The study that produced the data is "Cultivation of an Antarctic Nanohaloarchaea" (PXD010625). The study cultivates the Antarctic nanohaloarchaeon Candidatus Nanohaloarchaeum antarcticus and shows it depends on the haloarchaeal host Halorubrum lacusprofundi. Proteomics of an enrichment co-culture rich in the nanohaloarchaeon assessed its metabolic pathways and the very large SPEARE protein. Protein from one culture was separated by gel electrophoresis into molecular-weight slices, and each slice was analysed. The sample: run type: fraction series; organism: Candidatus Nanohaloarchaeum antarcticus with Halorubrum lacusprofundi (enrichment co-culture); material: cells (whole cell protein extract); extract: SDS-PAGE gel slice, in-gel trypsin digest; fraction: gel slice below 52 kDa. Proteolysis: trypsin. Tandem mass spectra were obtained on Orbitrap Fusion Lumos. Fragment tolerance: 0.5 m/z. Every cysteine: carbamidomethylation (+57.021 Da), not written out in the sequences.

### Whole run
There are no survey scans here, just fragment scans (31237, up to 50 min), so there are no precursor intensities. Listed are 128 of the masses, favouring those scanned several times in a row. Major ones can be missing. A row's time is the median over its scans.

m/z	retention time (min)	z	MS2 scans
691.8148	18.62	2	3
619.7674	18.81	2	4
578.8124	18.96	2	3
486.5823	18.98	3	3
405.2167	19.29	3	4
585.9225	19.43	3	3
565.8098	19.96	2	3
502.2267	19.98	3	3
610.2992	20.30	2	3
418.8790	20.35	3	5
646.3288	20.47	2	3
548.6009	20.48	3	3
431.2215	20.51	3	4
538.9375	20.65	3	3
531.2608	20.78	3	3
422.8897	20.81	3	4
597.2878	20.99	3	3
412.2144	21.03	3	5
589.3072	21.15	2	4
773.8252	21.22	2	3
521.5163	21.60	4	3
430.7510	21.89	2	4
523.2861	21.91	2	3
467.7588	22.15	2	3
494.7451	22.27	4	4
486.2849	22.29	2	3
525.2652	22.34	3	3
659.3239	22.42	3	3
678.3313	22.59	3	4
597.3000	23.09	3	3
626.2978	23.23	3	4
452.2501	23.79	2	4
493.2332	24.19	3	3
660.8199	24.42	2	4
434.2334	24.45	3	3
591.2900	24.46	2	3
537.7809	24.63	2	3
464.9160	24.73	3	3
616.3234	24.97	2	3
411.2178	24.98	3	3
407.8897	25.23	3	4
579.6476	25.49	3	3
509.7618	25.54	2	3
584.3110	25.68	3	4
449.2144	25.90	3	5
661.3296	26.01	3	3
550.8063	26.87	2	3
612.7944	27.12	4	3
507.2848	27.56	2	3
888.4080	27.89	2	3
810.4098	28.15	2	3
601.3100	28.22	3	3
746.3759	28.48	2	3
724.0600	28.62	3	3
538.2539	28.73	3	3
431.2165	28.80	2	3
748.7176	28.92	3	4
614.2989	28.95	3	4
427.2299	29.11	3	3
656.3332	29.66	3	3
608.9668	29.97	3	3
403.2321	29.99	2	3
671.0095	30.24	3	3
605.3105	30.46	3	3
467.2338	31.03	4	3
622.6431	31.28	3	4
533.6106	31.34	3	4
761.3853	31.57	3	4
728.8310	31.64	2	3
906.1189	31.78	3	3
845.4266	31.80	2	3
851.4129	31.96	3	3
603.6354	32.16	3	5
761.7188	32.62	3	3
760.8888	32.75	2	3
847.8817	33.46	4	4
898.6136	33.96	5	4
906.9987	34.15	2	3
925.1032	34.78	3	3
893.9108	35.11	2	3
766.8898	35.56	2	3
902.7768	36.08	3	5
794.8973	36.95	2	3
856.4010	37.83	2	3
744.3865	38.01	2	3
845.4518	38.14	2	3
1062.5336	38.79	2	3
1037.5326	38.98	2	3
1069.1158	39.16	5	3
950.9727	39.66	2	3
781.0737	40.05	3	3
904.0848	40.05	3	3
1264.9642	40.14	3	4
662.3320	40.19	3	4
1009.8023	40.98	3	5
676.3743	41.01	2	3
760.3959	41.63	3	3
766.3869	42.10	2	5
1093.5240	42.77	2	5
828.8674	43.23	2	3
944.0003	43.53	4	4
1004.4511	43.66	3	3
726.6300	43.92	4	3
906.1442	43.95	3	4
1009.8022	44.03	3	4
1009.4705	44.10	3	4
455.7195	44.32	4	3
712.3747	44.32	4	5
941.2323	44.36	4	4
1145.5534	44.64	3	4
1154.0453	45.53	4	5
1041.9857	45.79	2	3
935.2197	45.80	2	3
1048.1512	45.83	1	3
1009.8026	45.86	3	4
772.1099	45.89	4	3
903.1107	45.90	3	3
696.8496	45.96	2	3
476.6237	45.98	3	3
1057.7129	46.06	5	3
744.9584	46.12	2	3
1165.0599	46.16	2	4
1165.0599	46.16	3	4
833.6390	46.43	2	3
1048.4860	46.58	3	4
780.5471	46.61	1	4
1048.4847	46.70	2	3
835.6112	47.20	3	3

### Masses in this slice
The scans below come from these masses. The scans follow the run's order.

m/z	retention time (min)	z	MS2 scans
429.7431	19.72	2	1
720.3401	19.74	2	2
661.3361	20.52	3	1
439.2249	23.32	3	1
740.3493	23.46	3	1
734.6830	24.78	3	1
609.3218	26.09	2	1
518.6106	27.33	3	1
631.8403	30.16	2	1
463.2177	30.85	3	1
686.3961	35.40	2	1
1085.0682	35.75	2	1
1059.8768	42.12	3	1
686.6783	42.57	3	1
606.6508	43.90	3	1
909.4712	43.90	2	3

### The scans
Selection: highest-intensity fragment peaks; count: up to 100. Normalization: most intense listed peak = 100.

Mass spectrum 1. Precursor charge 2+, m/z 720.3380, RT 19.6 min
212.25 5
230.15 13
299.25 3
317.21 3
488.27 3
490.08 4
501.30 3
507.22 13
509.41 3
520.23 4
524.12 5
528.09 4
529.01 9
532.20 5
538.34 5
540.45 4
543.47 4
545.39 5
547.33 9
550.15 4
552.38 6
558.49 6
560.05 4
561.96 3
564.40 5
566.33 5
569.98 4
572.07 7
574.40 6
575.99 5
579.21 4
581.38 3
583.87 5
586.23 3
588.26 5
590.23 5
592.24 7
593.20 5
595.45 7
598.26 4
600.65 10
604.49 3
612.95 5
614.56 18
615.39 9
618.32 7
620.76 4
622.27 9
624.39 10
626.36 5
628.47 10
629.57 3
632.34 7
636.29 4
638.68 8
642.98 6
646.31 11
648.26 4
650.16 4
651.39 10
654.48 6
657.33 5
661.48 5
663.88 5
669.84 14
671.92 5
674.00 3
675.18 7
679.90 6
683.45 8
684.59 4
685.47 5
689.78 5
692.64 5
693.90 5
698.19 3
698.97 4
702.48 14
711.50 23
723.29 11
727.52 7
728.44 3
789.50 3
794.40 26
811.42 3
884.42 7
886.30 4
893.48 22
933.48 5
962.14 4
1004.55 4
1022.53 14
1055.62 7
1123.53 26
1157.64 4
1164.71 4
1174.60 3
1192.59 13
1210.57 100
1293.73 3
Fragment ions: 507.22 [y4] | 622.27 [y5 +D] | 723.29 [y6 +T] | 794.40 [y7 +A] | 893.48 [y8 +V] | 1022.53 [y9 +E] | 1123.53 [y10 +T] | 1210.57 [y11 +S] | 669.84 [y12^2 +K] | 230.15 [b2 +TK] | 317.21 [b3 +S] | 547.33 [b5 +TE] | 646.31 [b6 +V] | 933.48 [b9 +ATD] | 1293.73 [b12 +CAE] | 1004.55 [y9-H2O] | 1192.59 [y11-H2O] | 212.25 [b2-H2O] | 299.25 [b3-H2O] | 628.47 [b6-H2O] | 711.50 [precursor-H2O^2] | 629.57 [b6-H2O iso1]
Ranked matches: {"TKSTEVATDCAEK": "99%"}

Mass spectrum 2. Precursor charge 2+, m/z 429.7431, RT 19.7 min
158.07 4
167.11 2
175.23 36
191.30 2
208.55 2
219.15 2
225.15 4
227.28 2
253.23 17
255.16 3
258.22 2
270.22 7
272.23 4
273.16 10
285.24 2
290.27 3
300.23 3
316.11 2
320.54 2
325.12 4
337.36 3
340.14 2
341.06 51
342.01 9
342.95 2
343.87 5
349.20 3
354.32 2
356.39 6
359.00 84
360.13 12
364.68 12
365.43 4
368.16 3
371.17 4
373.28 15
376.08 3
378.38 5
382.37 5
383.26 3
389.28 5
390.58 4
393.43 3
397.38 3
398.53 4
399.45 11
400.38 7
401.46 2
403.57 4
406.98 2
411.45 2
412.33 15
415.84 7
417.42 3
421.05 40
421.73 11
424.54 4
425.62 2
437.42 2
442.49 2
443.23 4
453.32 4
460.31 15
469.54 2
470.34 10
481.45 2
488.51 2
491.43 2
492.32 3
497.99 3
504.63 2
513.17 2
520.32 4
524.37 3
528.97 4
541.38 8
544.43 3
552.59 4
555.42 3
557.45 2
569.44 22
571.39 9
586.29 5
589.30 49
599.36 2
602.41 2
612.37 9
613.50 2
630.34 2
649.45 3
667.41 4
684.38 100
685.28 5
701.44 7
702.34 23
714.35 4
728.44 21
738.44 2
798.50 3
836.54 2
Fragment ions: 175.23 [y1 +R] | 290.27 [y2 +D] | 389.28 [y3 +V] | 460.31 [y4 +A] | 589.30 [y5 +E] | 373.28 [y6^2 +R] | 270.22 [b2 +LR] | 399.45 [b3 +E] | 470.34 [b4 +A] | 569.44 [b5 +V] | 684.38 [b6 +D] | 272.23 [y2-H2O] | 273.16 [y2-NH3] | 443.23 [y4-NH3] | 571.39 [y5-H2O] | 728.44 [y6-NH3] | 253.23 [b2-NH3] | 453.32 [b4-NH3] | 667.41 [b6-NH3] | 541.38 [a5] | 421.05 [precursor-H2O^2] | 685.28 [b6 iso1]
Ranked matches: {"LREAVDR": "95%"}

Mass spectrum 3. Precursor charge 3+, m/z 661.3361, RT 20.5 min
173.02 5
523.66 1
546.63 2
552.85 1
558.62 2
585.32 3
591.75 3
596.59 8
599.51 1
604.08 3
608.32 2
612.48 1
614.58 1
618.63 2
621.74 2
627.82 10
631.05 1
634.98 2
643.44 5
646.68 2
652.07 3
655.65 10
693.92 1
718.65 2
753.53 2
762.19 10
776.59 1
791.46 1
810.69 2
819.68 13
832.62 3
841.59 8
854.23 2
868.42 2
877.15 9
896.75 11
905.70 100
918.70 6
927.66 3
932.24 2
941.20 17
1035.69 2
Fragment ions: 841.59 [y7] | 1035.69 [y9 +PP] | 596.59 [y10^2 +R] | 819.68 [y14^2] | 877.15 [y15^2 +D] | 585.32 [y15^3] | 905.70 [y16^2 +G] | 604.08 [y16^3] | 941.20 [y17^2 +A] | 627.82 [y17^3] | 173.02 [b2 +TA] | 918.70 [b17^2] | 896.75 [y16-H2O^2] | 762.19 [y13^2 or b14^2] | 655.65 [precursor-H2O^3]
Ranked matches: {"TAGDDSEDRPPKRPLAEK": "99%"}

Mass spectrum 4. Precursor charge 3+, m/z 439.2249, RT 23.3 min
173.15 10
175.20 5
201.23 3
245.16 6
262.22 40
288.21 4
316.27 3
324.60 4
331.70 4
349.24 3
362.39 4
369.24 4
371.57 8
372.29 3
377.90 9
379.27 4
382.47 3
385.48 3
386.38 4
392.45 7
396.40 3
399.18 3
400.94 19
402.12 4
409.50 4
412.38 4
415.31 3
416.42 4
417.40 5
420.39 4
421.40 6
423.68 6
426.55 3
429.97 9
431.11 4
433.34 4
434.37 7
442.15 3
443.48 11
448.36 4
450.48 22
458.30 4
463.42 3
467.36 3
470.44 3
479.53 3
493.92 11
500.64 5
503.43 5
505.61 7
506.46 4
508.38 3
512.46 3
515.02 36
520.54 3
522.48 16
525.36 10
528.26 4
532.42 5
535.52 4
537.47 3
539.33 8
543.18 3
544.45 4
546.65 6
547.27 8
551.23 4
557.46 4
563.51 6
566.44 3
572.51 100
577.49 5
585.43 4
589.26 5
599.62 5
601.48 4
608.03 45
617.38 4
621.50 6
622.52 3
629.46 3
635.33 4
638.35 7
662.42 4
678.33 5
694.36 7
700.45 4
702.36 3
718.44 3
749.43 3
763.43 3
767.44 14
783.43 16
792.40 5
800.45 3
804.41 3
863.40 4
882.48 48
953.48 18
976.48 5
Fragment ions: 175.20 [y1 +R] | 262.22 [y2 +S] | 800.45 [y7] | 400.94 [y7^2] | 450.48 [y8^2 +V] | 515.02 [y9^2 +E] | 572.51 [y10^2 +D] | 608.03 [y11^2 +A] | 173.15 [b2 +TA] | 288.21 [b3 +D] | 882.48 [b8] | 783.43 [y7-NH3]
Ranked matches: {"TADEVPLRGDSR": "98%"}

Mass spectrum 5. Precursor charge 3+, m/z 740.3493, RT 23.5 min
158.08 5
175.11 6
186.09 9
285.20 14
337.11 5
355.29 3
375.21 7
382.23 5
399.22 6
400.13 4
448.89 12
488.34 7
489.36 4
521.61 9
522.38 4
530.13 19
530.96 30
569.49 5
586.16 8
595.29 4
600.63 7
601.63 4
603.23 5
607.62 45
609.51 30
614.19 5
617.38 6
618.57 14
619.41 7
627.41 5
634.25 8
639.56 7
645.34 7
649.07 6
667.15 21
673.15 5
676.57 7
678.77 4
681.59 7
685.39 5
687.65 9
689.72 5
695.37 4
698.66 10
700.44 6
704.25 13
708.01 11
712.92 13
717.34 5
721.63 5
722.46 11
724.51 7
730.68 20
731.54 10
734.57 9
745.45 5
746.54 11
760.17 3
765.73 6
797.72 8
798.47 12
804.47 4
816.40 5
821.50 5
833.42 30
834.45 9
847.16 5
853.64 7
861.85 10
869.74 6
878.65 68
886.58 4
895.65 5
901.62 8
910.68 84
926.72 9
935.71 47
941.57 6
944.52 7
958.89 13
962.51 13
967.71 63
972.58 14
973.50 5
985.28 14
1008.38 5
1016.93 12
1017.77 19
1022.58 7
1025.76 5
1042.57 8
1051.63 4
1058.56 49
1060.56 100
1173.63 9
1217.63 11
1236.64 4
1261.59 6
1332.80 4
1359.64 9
Fragment ions: 175.11 [y1 +R] | 448.89 [y7^2] | 1217.63 [y10 +SPH] | 609.51 [y10^2] | 1332.80 [y11 +D] | 667.15 [y11^2] | 724.51 [y12^2 +D] | 797.72 [y13^2 +M(ox)] | 861.85 [y14^2 +Q] | 910.68 [y15^2 +P] | 607.62 [y15^3] | 967.71 [y16^2 +N] | 1016.93 [y17^2 +V] | 186.09 [b2 +NA] | 285.20 [b3 +V] | 1022.58 [b18^2] | 685.39 [y5-NH3] | 382.23 [b4-NH3]
Ranked matches: {"NAVNPQM(ox)DDSPHPPERIER picked at isotope +1": "99%"}

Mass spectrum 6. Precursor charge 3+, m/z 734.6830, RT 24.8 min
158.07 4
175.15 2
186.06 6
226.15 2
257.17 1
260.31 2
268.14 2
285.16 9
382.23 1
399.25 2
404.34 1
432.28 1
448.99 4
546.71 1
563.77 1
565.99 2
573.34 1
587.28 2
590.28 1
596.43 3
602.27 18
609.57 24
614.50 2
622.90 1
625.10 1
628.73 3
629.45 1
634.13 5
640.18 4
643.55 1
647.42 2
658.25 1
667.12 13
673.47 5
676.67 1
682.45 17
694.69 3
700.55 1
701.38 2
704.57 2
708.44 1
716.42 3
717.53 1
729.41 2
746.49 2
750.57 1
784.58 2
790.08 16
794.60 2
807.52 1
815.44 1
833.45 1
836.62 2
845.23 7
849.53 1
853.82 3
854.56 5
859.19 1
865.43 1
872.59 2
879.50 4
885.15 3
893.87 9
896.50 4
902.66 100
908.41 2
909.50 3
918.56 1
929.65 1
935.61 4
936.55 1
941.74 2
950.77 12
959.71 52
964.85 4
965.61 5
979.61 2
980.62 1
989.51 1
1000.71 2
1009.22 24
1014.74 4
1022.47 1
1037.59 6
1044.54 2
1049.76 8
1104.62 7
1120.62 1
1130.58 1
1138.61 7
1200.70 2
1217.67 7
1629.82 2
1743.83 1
Fragment ions: 896.50 [y7] | 448.99 [y7^2] | 565.99 [y9^2 +PH] | 1217.67 [y10 +S] | 609.57 [y10^2] | 667.12 [y11^2 +D] | 790.08 [y13^2 +MD] | 853.82 [y14^2 +Q] | 902.66 [y15^2 +P] | 602.27 [y15^3] | 959.71 [y16^2 +N] | 640.18 [y16^3] | 1009.22 [y17^2 +V] | 186.06 [b2 +NA] | 285.16 [b3 +V] | 1629.82 [b15] | 1014.74 [b18^2 +RIE] | 879.50 [y7-NH3] | 950.77 [y16-H2O^2 or y16-NH3^2]
Ranked matches: {"NAVNPQMDDSPHPPERIER": "99%"}

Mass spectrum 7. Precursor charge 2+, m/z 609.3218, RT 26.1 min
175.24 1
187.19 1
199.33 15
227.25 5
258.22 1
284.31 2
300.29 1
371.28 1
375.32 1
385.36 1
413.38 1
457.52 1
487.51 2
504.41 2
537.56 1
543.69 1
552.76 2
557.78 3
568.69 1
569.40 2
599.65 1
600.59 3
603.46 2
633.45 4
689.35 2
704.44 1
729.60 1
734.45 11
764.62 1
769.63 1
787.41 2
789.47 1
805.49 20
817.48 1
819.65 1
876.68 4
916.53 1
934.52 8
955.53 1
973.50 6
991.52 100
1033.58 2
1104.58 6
Fragment ions: 175.24 [y1 +R] | 375.32 [y3 +TV] | 504.41 [y4 +E] | 633.45 [y5 +E] | 734.45 [y6 +T] | 805.49 [y7 +A] | 934.52 [y8 +E] | 991.52 [y9 +G] | 1104.58 [y10 +I] | 227.25 [b2 +LI] | 284.31 [b3 +G] | 973.50 [y9-H2O] | 199.33 [a2] | 600.59 [precursor-H2O^2]
Ranked matches: {"LIGEATEETVR": "99%"}

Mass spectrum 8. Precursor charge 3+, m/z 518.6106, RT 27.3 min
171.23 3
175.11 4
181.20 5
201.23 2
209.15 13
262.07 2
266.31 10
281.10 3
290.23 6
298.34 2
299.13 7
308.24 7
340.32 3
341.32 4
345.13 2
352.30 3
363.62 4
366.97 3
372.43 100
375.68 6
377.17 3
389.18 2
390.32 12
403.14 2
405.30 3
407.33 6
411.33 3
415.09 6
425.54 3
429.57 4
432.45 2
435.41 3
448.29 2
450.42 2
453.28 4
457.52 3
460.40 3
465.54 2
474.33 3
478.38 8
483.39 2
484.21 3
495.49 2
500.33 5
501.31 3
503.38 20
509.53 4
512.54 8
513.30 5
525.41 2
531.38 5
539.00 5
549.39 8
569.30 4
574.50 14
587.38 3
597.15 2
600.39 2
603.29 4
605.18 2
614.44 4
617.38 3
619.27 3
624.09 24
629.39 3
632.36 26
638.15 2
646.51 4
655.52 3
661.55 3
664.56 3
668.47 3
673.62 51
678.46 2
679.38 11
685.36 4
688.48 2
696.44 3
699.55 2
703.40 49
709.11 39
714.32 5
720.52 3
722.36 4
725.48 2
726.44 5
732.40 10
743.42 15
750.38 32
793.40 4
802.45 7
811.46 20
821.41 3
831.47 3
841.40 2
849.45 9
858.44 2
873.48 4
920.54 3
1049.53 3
Fragment ions: 175.11 [y1 +R] | 646.51 [y5] | 743.42 [y6 +P] | 372.43 [y6^2] | 858.44 [y7 +D] | 574.50 [y10^2 +AAF] | 624.09 [y11^2 +V] | 673.62 [y12^2 +V] | 709.11 [y13^2 +A] | 209.15 [b2 +HA] | 308.24 [b3 +V] | 407.33 [b4 +V] | 478.38 [b5 +A] | 549.39 [b6 +A] | 696.44 [b7 +F] | 811.46 [b8 +D] | 725.48 [y6-H2O] | 290.23 [b3-H2O] | 181.20 [a2] | 266.31 [y4^2 or b6-H2O^2] | 503.38 [y8^2 or b10-H2O^2]
Ranked matches: {"HAVVAAFDPDVTRR": "99%"}

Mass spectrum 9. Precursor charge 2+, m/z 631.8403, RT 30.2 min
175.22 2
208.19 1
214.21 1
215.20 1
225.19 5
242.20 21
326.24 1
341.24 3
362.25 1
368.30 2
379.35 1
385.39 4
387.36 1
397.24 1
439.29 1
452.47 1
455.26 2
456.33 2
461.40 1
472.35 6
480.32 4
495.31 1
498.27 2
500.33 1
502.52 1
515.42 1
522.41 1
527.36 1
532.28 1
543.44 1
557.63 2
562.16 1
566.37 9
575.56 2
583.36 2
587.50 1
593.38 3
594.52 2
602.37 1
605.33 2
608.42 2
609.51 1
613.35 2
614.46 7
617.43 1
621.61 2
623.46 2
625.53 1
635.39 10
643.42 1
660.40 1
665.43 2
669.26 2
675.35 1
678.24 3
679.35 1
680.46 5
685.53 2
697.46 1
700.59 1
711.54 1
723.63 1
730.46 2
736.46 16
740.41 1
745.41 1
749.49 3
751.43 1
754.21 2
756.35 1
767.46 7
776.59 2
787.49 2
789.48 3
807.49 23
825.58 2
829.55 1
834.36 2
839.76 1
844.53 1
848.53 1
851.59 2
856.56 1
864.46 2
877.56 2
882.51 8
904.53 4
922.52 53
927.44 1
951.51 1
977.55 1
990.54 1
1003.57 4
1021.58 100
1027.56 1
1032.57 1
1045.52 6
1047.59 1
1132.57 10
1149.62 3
Fragment ions: 385.39 [y3 +PIR] | 472.35 [y4 +S] | 635.39 [y5 +Y] | 736.46 [y6 +T] | 807.49 [y7 +A] | 922.52 [y8 +D] | 1021.58 [y9 +V] | 1149.62 [y10 +Q] | 575.56 [y10^2] | 242.20 [b2 +LQ] | 341.24 [b3 +V] | 456.33 [b4 +D] | 368.30 [y3-NH3] | 789.48 [y7-H2O] | 904.53 [y8-H2O] | 1003.57 [y9-H2O] | 1132.57 [y10-NH3] | 566.37 [y10-H2O^2] | 225.19 [b2-NH3]
Ranked matches: {"LQVDATYSPIR": "99%"}

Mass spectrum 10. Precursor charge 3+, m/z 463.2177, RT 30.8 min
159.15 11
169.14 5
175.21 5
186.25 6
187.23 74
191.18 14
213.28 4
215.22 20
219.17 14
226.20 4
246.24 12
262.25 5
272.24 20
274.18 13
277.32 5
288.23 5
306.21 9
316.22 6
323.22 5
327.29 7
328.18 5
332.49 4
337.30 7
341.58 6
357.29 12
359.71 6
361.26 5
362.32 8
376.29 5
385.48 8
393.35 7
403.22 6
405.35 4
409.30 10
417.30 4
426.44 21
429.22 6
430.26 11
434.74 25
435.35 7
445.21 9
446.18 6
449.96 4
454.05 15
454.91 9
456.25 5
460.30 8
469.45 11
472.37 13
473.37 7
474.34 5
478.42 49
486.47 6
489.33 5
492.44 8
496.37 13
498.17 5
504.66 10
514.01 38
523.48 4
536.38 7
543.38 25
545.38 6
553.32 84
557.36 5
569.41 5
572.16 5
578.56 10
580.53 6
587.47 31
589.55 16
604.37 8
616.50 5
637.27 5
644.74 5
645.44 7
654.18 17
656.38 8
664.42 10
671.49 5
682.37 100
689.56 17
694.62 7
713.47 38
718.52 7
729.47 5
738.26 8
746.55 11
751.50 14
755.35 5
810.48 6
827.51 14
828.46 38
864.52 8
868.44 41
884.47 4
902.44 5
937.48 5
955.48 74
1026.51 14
Fragment ions: 175.21 [y1 +R] | 272.24 [y2 +P] | 409.30 [y3 +H] | 496.37 [y4 +S] | 553.32 [y5 +G] | 682.37 [y6 +E] | 868.44 [y7 +W] | 434.74 [y7^2] | 955.48 [y8 +S] | 478.42 [y8^2] | 1026.51 [y9 +A] | 514.01 [y9^2] | 587.47 [y10^2 +F] | 215.22 [b2 +DV] | 362.32 [b3 +F] | 469.45 [y8-H2O^2] | 187.23 [a2] | 159.15 [imm(W)]
Ranked matches: {"DVFASWEGSHPR": "99%"}

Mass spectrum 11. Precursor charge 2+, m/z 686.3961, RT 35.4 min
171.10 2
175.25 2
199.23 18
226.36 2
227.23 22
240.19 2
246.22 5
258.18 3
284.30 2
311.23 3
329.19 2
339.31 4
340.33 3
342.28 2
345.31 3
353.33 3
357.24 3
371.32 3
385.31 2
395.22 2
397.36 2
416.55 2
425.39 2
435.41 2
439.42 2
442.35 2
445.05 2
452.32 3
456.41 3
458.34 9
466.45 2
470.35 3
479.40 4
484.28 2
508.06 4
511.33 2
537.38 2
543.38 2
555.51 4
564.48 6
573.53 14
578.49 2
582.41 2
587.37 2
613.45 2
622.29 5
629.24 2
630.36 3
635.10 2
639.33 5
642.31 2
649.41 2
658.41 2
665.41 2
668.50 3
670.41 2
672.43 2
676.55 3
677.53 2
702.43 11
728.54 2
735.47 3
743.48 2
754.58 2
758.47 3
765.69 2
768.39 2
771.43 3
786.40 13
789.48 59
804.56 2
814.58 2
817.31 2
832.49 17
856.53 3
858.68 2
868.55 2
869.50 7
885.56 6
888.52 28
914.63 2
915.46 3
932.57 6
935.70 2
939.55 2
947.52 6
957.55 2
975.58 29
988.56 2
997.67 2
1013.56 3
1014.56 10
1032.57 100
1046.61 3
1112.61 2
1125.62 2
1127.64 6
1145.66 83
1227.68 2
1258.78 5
Fragment ions: 175.25 [y1 +R] | 246.22 [y2 +A] | 345.31 [y3 +V] | 458.34 [y4 +I] | 702.43 [y6 +ED] | 789.48 [y7 +S] | 888.52 [y8 +V] | 975.58 [y9 +S] | 1032.57 [y10 +G] | 1145.66 [y11 +L] | 1258.78 [y12 +L] | 227.23 [b2 +LL] | 340.33 [b3 +L] | 397.36 [b4 +G] | 484.28 [b5 +S] | 670.41 [b7 +VS] | 957.55 [y9-H2O] | 1014.56 [y10-H2O] | 1127.64 [y11-H2O] | 466.45 [b5-H2O] | 199.23 [a2] | 456.41 [a5] | 573.53 [y5 or y11^2]
Ranked matches: {"LLLGSVSEDIVAR": "85%", "LLLGSVSEEVVAR": "15%"}
The evidence is split between these peptides.

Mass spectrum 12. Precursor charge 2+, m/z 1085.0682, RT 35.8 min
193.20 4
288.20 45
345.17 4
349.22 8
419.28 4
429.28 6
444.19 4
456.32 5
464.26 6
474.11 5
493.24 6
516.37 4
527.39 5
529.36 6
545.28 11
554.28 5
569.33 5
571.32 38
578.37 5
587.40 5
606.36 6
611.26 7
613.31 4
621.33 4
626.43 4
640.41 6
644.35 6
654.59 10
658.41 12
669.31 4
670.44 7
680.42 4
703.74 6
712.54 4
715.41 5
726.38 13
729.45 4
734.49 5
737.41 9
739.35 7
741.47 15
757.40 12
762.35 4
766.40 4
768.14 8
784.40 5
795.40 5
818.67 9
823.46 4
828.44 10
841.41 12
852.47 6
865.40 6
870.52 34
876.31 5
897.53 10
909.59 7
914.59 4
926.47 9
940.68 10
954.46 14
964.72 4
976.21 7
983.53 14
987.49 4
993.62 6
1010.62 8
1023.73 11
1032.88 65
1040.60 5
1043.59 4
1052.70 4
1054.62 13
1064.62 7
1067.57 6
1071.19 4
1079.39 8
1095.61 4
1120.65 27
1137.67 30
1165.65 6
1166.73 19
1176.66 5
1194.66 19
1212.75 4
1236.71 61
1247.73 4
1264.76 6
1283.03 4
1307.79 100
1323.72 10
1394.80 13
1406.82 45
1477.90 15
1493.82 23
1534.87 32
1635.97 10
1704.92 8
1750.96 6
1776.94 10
Fragment ions: none made
Ranked matches: not identified

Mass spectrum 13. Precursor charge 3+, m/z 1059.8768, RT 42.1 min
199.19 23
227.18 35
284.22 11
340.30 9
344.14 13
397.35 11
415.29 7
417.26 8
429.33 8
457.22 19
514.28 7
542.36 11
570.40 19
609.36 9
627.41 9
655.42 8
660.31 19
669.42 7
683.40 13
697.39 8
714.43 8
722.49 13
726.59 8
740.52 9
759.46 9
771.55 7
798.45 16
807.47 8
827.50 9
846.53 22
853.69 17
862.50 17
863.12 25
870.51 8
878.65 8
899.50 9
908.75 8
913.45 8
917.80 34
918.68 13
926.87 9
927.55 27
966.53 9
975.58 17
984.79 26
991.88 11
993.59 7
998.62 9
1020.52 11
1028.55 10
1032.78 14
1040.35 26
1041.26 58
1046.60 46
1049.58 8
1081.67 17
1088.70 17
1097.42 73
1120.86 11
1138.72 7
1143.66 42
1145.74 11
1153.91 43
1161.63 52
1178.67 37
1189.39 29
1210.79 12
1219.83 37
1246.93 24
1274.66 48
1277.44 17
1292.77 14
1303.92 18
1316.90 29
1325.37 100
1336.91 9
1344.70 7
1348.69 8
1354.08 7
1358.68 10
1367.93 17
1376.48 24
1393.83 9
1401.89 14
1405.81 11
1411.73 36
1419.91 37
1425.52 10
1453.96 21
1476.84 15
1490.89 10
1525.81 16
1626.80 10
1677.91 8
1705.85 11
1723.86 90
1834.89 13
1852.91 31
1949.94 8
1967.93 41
Fragment ions: 417.26 [y3 +LER] | 660.31 [y5 +GW] | 759.46 [y6 +V] | 846.53 [y7 +S] | 975.58 [y8 +E] | 1046.60 [y9 +A] | 1161.63 [y10 +D] | 1274.66 [y11 +L] | 1411.73 [y12 +H] | 1525.81 [y13 +N] | 1626.80 [y14 +T] | 1723.86 [y15 +P] | 862.50 [y15^2] | 1852.91 [y16 +E] | 926.87 [y16^2] | 1967.93 [y17 +D] | 1041.26 [y18^2 +L] | 1097.42 [y19^2 +L] | 1153.91 [y20^2 +L] | 1219.83 [y21^2 +M] | 1277.44 [y22^2 +D] | 1325.37 [y23^2 +P] | 1376.48 [y24^2 +T] | 917.80 [y24^3] | 1419.91 [y25^2 +S] | 227.18 [b2 +LL] | 340.30 [b3 +L] | 740.52 [b7] | 1028.55 [y9-H2O] | 697.39 [y12-H2O^2] | 1705.85 [y15-H2O] | 1834.89 [y16-H2O] | 1949.94 [y17-H2O] | 1088.70 [y19-H2O^2] | 722.49 [b7-H2O] | 966.53 [b9-H2O] | 199.19 [a2] | 984.79 [y17^2 or y26^3] | 1210.79 [b11 or y21-H2O^2]
Ranked matches: {"LLLSTPDMLLLDEPTNHLDAESVGWLER": "99%"}

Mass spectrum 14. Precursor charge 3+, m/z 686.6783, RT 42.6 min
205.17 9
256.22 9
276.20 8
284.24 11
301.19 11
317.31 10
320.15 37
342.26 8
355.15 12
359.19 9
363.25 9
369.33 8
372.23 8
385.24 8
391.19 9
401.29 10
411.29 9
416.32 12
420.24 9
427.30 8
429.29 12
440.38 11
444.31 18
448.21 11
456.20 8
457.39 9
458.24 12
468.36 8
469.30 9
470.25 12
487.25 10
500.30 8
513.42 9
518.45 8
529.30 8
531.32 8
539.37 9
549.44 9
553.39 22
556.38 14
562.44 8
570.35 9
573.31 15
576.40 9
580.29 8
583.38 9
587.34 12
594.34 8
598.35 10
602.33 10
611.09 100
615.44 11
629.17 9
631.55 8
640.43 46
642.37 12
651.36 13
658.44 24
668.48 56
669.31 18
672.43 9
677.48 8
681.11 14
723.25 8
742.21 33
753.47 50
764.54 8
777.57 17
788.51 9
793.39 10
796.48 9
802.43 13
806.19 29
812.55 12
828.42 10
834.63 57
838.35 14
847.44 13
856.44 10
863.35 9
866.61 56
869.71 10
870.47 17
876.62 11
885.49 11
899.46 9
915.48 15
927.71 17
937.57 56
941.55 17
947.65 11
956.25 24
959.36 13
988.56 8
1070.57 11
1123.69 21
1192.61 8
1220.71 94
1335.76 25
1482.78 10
Fragment ions: 317.31 [y3 +AAR] | 416.32 [y4 +V] | 553.39 [y5 +H] | 640.43 [y6 +S] | 753.47 [y7 +L] | 866.61 [y8 +L] | 937.57 [y9 +A] | 469.30 [y9^2] | 1123.69 [y10 +W] | 562.44 [y10^2] | 1220.71 [y11 +P] | 611.09 [y11^2] | 1335.76 [y12 +D] | 668.48 [y12^2] | 1482.78 [y13 +F] | 742.21 [y13^2] | 777.57 [y14^2 +A] | 806.19 [y15^2 +G] | 834.63 [y16^2 +G] | 927.71 [y18^2 +DA] | 956.25 [y19^2 +G] | 205.17 [b2 +FG] | 320.15 [b3 +D] | 391.19 [b4 +A] | 448.21 [b5 +G] | 576.40 [b7 +GA] | 723.25 [b8 +F] | 838.35 [b9 +D] | 468.36 [b10^2 +P] | 1192.61 [b12 +WA] | 487.25 [b6-H2O] | 363.25 [a4]
Ranked matches: {"FGDAGGAFDPWALLSHVAAR": "99%"}

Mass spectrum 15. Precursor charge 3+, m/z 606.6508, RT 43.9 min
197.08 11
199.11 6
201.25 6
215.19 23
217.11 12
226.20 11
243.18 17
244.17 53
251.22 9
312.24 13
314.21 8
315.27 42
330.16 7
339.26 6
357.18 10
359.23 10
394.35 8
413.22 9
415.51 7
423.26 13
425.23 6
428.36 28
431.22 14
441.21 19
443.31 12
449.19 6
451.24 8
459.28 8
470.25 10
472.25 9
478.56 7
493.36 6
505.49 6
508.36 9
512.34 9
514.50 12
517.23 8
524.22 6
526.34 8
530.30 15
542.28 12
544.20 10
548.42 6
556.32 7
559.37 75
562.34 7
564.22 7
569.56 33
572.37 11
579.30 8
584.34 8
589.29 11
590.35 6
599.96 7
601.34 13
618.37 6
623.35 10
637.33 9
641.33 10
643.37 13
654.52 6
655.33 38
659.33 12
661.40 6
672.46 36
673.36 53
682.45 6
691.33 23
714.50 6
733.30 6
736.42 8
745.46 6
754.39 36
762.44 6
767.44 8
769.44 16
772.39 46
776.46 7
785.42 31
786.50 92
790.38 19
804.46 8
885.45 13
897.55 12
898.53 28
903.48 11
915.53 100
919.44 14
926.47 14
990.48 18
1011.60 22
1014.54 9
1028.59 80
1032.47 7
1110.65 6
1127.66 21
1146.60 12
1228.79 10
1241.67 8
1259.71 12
Fragment ions: 244.17 [y2 +PK] | 315.27 [y3 +A] | 428.36 [y4 +L] | 559.37 [y5 +M] | 672.46 [y6 +L] | 786.50 [y7 +N] | 915.53 [y8 +E] | 1028.59 [y9 +L] | 1127.66 [y10 +V] | 1228.79 [y11 +T] | 243.18 [b2 +EL] | 330.16 [b3 +S] | 459.28 [b4 +E] | 691.33 [b6 +MT] | 790.38 [b7 +V] | 903.48 [b8 +L] | 1032.47 [b9 +E] | 1146.60 [b10 +N] | 1259.71 [b11 +L] | 226.20 [y2-H2O] | 654.52 [y6-H2O] | 769.44 [y7-NH3] | 897.55 [y8-H2O] | 898.53 [y8-NH3] | 1011.60 [y9-NH3] | 1110.65 [y10-NH3] | 312.24 [b3-H2O] | 441.21 [b4-H2O] | 572.37 [b5-H2O] | 673.36 [b6-H2O] | 772.39 [b7-H2O] | 885.45 [b8-H2O] | 443.31 [b8-H2O^2] | 1014.54 [b9-H2O] | 1241.67 [b11-H2O] | 215.19 [a2] | 431.22 [a4] | 562.34 [a5] | 762.44 [a7]
Ranked matches: {"ELSEMTVLENLMLAPK": "99%"}

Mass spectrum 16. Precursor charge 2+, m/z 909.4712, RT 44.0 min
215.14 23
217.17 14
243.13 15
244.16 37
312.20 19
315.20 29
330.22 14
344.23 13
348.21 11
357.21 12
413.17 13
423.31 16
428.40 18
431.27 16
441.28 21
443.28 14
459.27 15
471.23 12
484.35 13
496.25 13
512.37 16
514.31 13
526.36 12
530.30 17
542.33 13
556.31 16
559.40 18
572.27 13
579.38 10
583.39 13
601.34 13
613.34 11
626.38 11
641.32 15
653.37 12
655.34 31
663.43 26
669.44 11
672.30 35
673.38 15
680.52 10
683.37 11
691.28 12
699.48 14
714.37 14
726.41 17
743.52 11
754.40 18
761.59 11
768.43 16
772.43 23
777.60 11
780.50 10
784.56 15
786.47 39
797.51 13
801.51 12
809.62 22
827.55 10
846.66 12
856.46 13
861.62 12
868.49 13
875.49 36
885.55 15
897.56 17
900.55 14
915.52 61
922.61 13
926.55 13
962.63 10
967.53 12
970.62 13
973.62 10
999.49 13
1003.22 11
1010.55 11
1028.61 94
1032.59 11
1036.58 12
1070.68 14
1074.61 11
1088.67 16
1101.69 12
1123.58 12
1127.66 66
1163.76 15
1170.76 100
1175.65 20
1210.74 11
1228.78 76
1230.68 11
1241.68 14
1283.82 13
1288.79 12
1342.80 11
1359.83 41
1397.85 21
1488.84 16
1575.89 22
Same neutral mass as scan 15, at another charge and at about the same time. Recurring here: that scan's y4, y5, y6, y7, y8, y9, y10 and y11.
Fragment ions: 244.16 [y2 +PK] | 315.20 [y3 +A] | 428.40 [y4 +L] | 559.40 [y5 +M] | 672.30 [y6 +L] | 786.47 [y7 +N] | 915.52 [y8 +E] | 1028.61 [y9 +L] | 1127.66 [y10 +V] | 1228.78 [y11 +T] | 1359.83 [y12 +M] | 680.52 [y12^2] | 1488.84 [y13 +E] | 1575.89 [y14 +S] | 243.13 [b2 +EL] | 330.22 [b3 +S] | 459.27 [b4 +E] | 691.28 [b6 +MT] | 1032.59 [b9 +VLE] | 542.33 [y5-NH3] | 768.43 [y7-H2O] | 1010.55 [y9-H2O] | 1210.74 [y11-H2O] | 312.20 [b3-H2O] | 441.28 [b4-H2O] | 572.27 [b5-H2O] | 772.43 [b7-H2O] | 885.55 [b8-H2O] | 1241.68 [b11-H2O] | 215.14 [a2] | 431.27 [a4] | 875.49 [a8] | 900.55 [precursor-H2O^2]
Ranked matches: {"ELSEMTVLENLMLAPK": "99%"}

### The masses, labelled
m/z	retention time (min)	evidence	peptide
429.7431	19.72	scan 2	LREAVDR
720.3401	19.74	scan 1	TKSTEVATDCAEK
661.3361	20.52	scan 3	TAGDDSEDRPPKRPLAEK
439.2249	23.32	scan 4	TADEVPLRGDSR
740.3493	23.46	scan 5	NAVNPQM(ox)DDSPHPPERIER picked at isotope +1
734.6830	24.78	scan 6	NAVNPQMDDSPHPPERIER
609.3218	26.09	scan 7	LIGEATEETVR
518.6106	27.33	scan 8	HAVVAAFDPDVTRR
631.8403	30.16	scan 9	LQVDATYSPIR
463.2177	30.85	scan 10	DVFASWEGSHPR
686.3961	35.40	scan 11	LLLGSVSEDIVAR
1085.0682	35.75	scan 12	no label
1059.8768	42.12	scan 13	LLLSTPDMLLLDEPTNHLDAESVGWLER
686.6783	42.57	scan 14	FGDAGGAFDPWALLSHVAAR
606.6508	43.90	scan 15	ELSEMTVLENLMLAPK
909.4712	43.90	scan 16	ELSEMTVLENLMLAPK